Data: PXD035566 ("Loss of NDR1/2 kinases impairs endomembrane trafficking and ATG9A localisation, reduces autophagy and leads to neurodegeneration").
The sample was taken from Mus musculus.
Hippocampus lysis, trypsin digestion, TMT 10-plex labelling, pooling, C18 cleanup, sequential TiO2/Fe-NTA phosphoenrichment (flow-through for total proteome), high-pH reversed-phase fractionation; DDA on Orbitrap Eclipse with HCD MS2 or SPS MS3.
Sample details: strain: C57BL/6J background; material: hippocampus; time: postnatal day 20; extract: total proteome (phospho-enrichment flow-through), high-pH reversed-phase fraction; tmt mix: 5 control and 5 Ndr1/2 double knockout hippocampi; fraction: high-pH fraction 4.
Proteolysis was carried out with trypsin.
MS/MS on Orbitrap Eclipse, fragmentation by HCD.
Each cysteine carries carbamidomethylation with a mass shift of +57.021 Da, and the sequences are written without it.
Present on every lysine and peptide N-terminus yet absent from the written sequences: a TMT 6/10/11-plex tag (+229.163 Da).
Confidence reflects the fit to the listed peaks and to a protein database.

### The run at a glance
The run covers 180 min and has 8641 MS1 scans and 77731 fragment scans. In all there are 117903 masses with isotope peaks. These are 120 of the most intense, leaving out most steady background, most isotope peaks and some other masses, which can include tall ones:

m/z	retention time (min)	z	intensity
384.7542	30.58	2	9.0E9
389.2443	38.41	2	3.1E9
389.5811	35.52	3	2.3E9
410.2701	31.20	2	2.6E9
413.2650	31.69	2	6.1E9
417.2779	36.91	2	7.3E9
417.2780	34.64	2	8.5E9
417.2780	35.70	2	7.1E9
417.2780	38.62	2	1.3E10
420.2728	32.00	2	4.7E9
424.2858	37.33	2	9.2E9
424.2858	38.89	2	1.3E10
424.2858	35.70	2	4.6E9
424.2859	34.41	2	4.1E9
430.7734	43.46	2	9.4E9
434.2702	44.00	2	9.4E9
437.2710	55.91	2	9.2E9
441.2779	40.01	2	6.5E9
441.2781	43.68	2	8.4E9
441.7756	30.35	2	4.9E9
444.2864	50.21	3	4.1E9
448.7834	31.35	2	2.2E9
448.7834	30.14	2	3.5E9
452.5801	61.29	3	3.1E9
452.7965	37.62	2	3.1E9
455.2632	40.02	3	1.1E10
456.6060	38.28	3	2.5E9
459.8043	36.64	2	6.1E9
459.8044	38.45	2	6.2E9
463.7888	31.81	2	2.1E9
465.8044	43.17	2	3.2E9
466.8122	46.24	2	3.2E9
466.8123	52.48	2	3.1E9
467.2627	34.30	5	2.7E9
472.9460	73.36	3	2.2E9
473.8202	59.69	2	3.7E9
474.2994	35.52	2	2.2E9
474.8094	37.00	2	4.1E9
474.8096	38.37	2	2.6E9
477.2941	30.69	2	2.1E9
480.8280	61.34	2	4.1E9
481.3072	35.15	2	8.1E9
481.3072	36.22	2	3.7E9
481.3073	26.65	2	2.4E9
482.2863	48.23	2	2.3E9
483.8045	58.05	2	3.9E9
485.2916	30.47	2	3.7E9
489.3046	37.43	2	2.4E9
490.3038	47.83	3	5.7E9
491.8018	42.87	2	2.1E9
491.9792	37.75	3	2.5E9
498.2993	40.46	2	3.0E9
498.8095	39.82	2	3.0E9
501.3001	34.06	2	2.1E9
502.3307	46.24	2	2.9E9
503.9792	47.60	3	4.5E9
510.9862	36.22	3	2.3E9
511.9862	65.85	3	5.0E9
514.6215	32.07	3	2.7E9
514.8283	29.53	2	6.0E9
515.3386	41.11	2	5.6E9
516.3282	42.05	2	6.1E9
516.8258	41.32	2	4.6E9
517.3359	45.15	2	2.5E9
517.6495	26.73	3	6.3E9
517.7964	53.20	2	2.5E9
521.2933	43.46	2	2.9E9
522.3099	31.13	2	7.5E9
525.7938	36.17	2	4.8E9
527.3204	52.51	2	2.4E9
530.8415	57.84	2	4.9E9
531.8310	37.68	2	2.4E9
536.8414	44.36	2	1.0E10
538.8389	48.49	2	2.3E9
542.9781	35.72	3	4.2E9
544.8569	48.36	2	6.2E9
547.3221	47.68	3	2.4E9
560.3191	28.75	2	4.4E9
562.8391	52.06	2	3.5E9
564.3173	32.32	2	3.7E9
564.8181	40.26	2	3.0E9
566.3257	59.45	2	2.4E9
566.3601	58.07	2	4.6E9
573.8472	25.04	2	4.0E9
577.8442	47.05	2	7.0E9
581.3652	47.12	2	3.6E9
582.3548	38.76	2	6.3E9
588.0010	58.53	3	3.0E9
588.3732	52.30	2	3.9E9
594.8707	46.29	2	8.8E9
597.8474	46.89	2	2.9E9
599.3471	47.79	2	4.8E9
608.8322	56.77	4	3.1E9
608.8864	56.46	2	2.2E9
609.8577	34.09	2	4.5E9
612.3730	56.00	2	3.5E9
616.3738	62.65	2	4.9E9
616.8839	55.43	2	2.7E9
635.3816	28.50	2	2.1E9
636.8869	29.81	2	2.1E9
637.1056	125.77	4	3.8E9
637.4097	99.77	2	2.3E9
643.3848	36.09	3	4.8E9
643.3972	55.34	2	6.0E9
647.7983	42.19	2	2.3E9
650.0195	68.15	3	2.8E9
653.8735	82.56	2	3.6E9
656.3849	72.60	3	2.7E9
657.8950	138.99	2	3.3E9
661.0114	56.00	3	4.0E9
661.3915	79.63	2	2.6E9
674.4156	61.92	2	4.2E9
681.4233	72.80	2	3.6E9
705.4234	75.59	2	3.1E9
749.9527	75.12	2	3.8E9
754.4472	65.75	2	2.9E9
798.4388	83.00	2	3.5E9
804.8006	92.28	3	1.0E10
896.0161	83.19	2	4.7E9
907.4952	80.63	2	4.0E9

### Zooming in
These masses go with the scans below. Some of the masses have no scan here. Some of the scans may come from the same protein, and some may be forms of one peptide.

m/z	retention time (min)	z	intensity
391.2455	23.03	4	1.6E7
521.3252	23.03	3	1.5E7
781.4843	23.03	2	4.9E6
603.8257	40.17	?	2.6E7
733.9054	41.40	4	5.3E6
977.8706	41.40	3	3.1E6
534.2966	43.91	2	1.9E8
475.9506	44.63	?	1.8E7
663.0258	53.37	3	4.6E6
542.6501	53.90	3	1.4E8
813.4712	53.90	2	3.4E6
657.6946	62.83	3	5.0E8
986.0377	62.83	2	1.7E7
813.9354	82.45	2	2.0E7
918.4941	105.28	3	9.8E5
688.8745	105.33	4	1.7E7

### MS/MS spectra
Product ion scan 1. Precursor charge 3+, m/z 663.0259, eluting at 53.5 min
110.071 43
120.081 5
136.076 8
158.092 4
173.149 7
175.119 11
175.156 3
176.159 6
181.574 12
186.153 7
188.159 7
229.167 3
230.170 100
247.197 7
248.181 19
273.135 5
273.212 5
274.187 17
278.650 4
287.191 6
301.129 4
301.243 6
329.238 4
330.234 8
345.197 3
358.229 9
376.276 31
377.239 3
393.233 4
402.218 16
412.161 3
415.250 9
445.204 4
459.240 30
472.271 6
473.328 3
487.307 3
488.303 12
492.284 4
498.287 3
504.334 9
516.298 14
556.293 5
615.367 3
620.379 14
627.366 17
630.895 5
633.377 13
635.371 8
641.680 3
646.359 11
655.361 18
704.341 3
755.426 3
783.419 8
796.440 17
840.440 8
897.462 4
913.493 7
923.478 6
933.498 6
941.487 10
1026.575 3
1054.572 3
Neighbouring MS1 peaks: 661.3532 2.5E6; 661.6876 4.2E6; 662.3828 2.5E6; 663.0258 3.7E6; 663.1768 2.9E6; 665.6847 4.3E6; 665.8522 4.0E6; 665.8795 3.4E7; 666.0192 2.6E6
Top candidate: none found

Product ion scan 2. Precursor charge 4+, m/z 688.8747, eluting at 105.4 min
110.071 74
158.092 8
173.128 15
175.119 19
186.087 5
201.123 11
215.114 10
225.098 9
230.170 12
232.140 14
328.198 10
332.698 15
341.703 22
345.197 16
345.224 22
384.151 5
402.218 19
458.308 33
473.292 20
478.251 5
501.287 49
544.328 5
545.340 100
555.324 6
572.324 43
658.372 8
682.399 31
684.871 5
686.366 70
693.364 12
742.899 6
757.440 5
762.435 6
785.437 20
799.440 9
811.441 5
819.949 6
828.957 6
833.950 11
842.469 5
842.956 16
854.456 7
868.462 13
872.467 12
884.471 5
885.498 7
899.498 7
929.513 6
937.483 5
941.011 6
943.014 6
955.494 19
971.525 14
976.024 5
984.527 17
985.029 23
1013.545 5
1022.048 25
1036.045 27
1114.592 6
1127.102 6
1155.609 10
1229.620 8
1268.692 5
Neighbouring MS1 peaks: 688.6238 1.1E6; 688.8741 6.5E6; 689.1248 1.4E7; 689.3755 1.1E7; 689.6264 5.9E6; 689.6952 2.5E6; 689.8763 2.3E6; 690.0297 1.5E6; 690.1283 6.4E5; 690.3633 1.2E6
Top candidate: DGVANVSIEDRVISLSGEHSIIGR
Reliability: confident, 99%
Assignments: [(110.071, "imm. H"), (158.092, "y1-17"), (173.128, "int SI-28"), (175.119, "y1"), (186.087, "int AN"), (201.123, "int SI"), (215.114, "y2-17"), (225.098, "int HS"), (230.170, "intact tag"), (232.140, "y2"), (328.198, "y3-17"), (332.698, "y6-18(2+)"), (341.703, "y6(2+)"), (345.197, "b1"), (345.224, "y3"), (402.218, "b2"), (458.308, "y4"), (473.292, "a3"), (478.251, "y9(2+)"), (501.287, "b3"), (544.328, "a4"), (545.340, "y5"), (572.324, "b4"), (658.372, "a5"), (682.399, "y6"), (686.366, "b5"), (693.364, "b11(2+)"), (742.899, "b12(2+)"), (757.440, "a6"), (762.435, "y14(2+)"), (785.437, "b6"), (799.440, "b13(2+)"), (811.441, "y7"), (819.949, "y15(2+)"), (833.950, "b14-18(2+)"), (842.956, "b14(2+)"), (854.456, "b7-18"), (868.462, "y8"), (872.467, "b7"), (884.471, "y16(2+)"), (899.498, "b15(2+)"), (937.483, "y9-18"), (941.011, "y17(2+)"), (943.014, "b16(2+)"), (955.494, "y9"), (971.525, "b17(2+)"), (976.024, "y18-17(2+)"), (984.527, "y18(2+)"), (985.029, "y18(2+) iso1"), (1036.045, "b18(2+)"), (1114.592, "b9"), (1155.609, "y11"), (1229.620, "b10"), (1268.692, "y12")]

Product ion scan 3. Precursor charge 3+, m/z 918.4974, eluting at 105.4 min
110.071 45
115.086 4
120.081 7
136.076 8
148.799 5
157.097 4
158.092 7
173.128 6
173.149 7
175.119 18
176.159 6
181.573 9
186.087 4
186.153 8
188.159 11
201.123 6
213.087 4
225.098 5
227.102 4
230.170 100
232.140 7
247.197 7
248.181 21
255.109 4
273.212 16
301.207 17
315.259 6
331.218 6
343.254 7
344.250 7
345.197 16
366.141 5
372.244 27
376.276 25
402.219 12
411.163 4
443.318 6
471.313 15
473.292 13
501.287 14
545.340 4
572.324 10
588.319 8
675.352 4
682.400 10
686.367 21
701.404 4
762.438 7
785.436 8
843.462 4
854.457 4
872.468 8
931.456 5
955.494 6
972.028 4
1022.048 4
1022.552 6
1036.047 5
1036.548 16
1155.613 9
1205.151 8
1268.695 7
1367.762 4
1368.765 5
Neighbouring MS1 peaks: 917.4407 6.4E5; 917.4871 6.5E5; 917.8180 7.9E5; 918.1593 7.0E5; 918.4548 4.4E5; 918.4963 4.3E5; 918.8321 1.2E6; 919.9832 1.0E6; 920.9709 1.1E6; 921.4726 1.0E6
Top candidate: DGVANVSIEDRVISLSGEHSIIGR picked at isotope +1
Reliability: confident, 99%
Assignments: [(110.071, "imm. H"), (158.092, "y1-17"), (175.119, "y1"), (230.170, "intact tag"), (232.140, "y2"), (345.197, "b1"), (402.219, "b2"), (411.163, "int SGEH"), (473.292, "a3"), (501.287, "b3"), (545.340, "y5"), (572.324, "b4"), (682.400, "y6"), (686.367, "b5"), (762.438, "y14(2+)"), (785.436, "b6"), (854.457, "b7-18"), (872.468, "b7"), (955.494, "y9"), (1036.047, "b18(2+)"), (1036.548, "b18(2+) iso1"), (1155.613, "y11"), (1268.695, "y12"), (1367.762, "y13"), (1368.765, "y13 iso1")]

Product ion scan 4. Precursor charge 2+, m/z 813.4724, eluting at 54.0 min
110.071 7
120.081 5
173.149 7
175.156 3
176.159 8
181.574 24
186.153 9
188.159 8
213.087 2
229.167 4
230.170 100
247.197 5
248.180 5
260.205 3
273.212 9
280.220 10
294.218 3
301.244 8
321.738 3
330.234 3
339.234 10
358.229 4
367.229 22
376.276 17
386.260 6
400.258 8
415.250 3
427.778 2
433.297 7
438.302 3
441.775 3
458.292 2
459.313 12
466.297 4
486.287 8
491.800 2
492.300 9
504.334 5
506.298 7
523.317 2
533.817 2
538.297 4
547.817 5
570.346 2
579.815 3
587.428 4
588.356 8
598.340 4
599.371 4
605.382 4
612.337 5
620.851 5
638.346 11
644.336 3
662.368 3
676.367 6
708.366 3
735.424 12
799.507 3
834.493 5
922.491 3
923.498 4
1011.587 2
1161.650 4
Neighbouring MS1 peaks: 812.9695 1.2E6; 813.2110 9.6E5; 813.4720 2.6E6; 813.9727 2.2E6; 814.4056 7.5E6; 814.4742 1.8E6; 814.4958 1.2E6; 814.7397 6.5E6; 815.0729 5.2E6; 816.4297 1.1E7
Top candidate: HVGDLGNVTAGK
Reliability: confident, 99%
Assignments: [(110.071, "imm. H"), (230.170, "intact tag"), (339.234, "a1"), (367.229, "b1"), (376.276, "y1"), (433.297, "y2"), (438.302, "a2"), (466.297, "b2"), (486.287, "y8-17(2+)"), (504.334, "y3"), (523.317, "b3"), (588.356, "y4-17"), (605.382, "y4"), (638.346, "b4"), (922.491, "b7"), (923.498, "b7 iso1")]

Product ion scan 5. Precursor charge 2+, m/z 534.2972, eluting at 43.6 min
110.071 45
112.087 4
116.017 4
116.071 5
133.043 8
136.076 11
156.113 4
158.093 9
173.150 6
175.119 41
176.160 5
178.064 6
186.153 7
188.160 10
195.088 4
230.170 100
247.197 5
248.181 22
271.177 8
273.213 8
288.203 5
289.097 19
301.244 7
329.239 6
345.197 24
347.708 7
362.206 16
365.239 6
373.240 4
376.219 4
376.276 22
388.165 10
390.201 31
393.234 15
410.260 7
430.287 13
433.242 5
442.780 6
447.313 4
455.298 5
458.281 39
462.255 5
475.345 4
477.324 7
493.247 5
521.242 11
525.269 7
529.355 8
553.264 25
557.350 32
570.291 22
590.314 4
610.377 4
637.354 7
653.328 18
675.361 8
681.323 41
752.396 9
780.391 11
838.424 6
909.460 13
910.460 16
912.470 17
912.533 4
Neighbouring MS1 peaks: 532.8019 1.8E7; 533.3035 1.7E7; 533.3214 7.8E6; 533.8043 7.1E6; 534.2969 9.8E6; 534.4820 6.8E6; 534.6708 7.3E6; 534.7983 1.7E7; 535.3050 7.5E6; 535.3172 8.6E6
Top candidate: ACYGVLR
Reliability: unlikely, 25%
Could also be: YCAGVLR (unlikely, 10%); YCAGLVR (unlikely, 5%)
Assignments (first sequence): [(112.087, "imm. R-17"), (133.043, "imm. C(cam)"), (136.076, "imm. Y"), (158.093, "y1-17"), (175.119, "y1"), (230.170, "intact tag"), (271.177, "y2-17"), (273.213, "a1"), (288.203, "y2"), (433.242, "a2"), (653.328, "a4"), (681.323, "b4"), (752.396, "a5"), (780.391, "b5")]

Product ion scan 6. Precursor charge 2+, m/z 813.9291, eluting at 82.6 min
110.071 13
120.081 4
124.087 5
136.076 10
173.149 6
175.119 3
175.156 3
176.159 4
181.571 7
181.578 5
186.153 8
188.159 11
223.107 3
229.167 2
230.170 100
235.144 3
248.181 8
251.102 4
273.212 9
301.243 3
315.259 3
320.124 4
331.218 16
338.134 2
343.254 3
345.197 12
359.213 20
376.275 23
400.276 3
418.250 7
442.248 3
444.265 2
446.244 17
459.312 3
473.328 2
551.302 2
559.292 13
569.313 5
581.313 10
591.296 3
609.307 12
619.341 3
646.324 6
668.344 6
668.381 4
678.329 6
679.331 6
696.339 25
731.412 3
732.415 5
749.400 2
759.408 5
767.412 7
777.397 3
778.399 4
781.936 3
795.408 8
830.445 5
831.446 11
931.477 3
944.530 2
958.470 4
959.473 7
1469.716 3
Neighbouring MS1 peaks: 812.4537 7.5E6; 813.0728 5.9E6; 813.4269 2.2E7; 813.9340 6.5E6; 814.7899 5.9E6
Top candidate: no confident match

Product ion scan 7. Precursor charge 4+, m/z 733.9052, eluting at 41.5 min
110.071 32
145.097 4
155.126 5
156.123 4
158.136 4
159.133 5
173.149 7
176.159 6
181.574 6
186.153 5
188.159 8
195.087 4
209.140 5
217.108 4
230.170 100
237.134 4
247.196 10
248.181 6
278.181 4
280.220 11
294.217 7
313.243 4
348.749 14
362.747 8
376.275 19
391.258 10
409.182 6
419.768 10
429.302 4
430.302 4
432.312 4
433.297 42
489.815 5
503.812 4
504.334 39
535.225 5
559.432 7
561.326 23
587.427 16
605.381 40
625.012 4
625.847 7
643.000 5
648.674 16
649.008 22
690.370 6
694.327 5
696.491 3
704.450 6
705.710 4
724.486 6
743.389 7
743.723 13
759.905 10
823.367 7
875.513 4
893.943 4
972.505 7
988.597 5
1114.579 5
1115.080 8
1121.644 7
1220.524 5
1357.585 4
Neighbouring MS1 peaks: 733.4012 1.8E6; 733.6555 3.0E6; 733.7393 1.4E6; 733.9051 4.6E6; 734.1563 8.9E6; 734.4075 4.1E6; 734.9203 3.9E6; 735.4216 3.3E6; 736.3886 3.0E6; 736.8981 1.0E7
Top candidate: KHGGPADEERHVGDLGNVTAGK picked at isotope +1
Reliability: confident, 99%
Assignments: [(110.071, "imm. H"), (195.087, "int HG"), (209.140, "int HV-28"), (230.170, "intact tag"), (237.134, "int HV"), (294.217, "b1(2+)"), (362.747, "b2(2+)"), (376.275, "y1"), (391.258, "b3(2+)"), (409.182, "int HVGD"), (419.768, "b4(2+)"), (433.297, "y2"), (503.812, "b6(2+)"), (504.334, "y3"), (559.432, "a1"), (561.326, "b7(2+)"), (587.427, "b1"), (605.381, "y4"), (625.847, "b8(2+)"), (648.674, "b14(3+)"), (649.008, "b14(3+) iso1"), (690.370, "b9(2+)"), (696.491, "a2"), (704.450, "y5"), (724.486, "b2"), (743.389, "b17(3+)"), (743.723, "b17(3+) iso1"), (759.905, "b10-17(2+)"), (875.513, "y7"), (972.505, "b14(2+)"), (988.597, "y8"), (1114.579, "b17(2+)"), (1115.080, "b17(2+) iso1"), (1121.644, "b7")]

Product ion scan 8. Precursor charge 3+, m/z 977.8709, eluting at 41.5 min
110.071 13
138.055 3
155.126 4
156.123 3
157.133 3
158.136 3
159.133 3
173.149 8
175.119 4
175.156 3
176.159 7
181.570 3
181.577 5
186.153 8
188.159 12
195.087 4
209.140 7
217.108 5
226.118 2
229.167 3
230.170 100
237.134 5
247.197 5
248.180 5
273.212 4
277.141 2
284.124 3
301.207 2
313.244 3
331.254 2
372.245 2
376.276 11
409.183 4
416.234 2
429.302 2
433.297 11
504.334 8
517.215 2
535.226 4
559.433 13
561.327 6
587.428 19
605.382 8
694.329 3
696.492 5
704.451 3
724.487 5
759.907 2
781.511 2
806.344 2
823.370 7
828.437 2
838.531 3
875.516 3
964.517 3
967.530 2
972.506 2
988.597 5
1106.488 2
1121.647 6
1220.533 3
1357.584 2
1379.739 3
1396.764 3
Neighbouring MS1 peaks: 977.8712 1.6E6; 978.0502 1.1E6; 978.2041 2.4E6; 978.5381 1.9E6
Relative to scan 4, the neutral mass is about 1305.66 Da heavier. Shared peaks include scan 4's y1, y2, y3 and y4.
Top candidate: KHGGPADEERHVGDLGNVTAGK
Reliability: confident, 99%
Assignments: [(110.071, "imm. H"), (226.118, "int GPA"), (230.170, "intact tag"), (284.124, "int PAD"), (376.276, "y1"), (409.183, "int HVGD"), (433.297, "y2"), (504.334, "y3"), (559.433, "a1"), (561.327, "b7(2+)"), (587.428, "b1"), (605.382, "y4"), (696.492, "a2"), (704.451, "y5"), (724.487, "b2"), (759.907, "b10-17(2+)"), (781.511, "b3"), (828.437, "b11-17(2+)"), (838.531, "b4"), (875.516, "y7"), (972.506, "b14(2+)"), (988.597, "y8"), (1121.647, "b7"), (1379.739, "b9"), (1396.764, "y12")]

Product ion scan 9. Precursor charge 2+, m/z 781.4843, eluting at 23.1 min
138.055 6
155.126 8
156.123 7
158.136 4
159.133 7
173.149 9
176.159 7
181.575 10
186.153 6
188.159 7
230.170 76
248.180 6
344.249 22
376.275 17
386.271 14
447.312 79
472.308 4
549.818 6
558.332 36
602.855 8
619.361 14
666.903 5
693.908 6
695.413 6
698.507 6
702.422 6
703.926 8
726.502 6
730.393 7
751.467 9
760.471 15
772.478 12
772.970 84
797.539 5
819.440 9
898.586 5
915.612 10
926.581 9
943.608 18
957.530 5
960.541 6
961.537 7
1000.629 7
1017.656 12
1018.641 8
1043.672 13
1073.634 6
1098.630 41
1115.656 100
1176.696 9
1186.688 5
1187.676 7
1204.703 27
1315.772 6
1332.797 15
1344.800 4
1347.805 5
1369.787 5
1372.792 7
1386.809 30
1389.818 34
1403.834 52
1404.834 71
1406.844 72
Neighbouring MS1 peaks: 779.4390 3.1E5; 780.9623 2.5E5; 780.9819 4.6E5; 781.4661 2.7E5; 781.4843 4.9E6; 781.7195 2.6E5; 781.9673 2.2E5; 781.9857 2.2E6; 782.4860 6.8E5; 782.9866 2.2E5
Top candidate: RKAEGDAK
Reliability: confident, 99%
Assignments: [(230.170, "intact tag"), (376.275, "y1"), (386.271, "b1"), (447.312, "y2"), (472.308, "b4(2+)"), (549.818, "b6-17(2+)"), (558.332, "b6(2+)"), (619.361, "y4"), (726.502, "b2-17"), (730.393, "y5-18"), (772.478, "parent-18(2+)"), (772.970, "parent-17(2+)"), (797.539, "b3-17"), (819.440, "y6"), (915.612, "a4"), (926.581, "b4-17"), (943.608, "b4"), (1000.629, "b5"), (1098.630, "b6-17"), (1115.656, "b6"), (1176.696, "y7"), (1186.688, "b7")]

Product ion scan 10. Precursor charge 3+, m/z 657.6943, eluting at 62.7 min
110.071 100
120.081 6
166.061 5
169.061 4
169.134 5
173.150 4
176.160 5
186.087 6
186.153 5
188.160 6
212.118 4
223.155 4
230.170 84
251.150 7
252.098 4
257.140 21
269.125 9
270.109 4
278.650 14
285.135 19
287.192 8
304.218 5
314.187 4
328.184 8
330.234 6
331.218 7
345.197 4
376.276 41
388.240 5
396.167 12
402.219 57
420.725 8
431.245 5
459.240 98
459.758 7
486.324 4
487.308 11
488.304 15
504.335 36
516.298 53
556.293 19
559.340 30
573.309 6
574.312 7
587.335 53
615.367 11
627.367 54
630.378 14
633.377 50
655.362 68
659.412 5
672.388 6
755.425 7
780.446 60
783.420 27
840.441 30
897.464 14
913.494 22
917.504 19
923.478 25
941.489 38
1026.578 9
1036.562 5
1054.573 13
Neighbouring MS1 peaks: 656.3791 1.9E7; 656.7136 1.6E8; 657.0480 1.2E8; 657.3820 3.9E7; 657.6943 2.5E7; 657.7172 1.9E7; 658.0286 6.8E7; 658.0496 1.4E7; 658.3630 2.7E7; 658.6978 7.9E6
Top candidate: GDGPVQGTIHFEQK
Reliability: confident, 99%
Assignments: [(110.071, "imm. H"), (120.081, "imm. F"), (186.087, "int QG"), (223.155, "int IH-28"), (230.170, "intact tag"), (251.150, "int IH"), (257.140, "int HF-28"), (270.109, "int DGP"), (285.135, "int HF"), (287.192, "b1"), (376.276, "y1"), (402.219, "b2"), (431.245, "a3"), (459.240, "b3"), (486.324, "y2-18"), (487.308, "y2-17"), (504.335, "y2"), (556.293, "b4"), (615.367, "y3-18"), (627.367, "a5"), (633.377, "y3"), (655.362, "b5"), (755.425, "a6"), (780.446, "y4"), (783.420, "b6"), (840.441, "b7"), (913.494, "a8"), (917.504, "y5"), (923.478, "b8-18"), (941.489, "b8"), (1026.578, "a9"), (1036.562, "b9-18"), (1054.573, "b9")]

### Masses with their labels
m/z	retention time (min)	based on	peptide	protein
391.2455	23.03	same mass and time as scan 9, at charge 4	RKAEGDAK	Hmgn2
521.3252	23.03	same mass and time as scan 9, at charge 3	RKAEGDAK	Hmgn2
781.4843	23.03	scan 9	RKAEGDAK	Hmgn2
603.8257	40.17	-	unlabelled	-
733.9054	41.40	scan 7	KHGGPADEERHVGDLGNVTAGK picked at isotope +1	Sod1
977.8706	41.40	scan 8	KHGGPADEERHVGDLGNVTAGK	Sod1
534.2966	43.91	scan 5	ACYGVLR (only a guess)	Rps3, if the peptide is right
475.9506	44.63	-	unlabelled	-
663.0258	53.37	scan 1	unlabelled	-
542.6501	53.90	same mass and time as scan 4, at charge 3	HVGDLGNVTAGK	Sod1
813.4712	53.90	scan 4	HVGDLGNVTAGK	Sod1
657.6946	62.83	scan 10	GDGPVQGTIHFEQK	Sod1
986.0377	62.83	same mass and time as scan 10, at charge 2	GDGPVQGTIHFEQK	Sod1
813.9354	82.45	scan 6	unlabelled	-
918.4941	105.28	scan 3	DGVANVSIEDRVISLSGEHSIIGR picked at isotope +1	Sod1
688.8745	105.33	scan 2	DGVANVSIEDRVISLSGEHSIIGR	Sod1

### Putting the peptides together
- Scans 2, 3, 4, 7, 8 and 10: 4 peptides of Superoxide dismutase [Cu-Zn] (Sod1, P08228). These scans cover residues 11-24 and 71-116 of its 154 residues.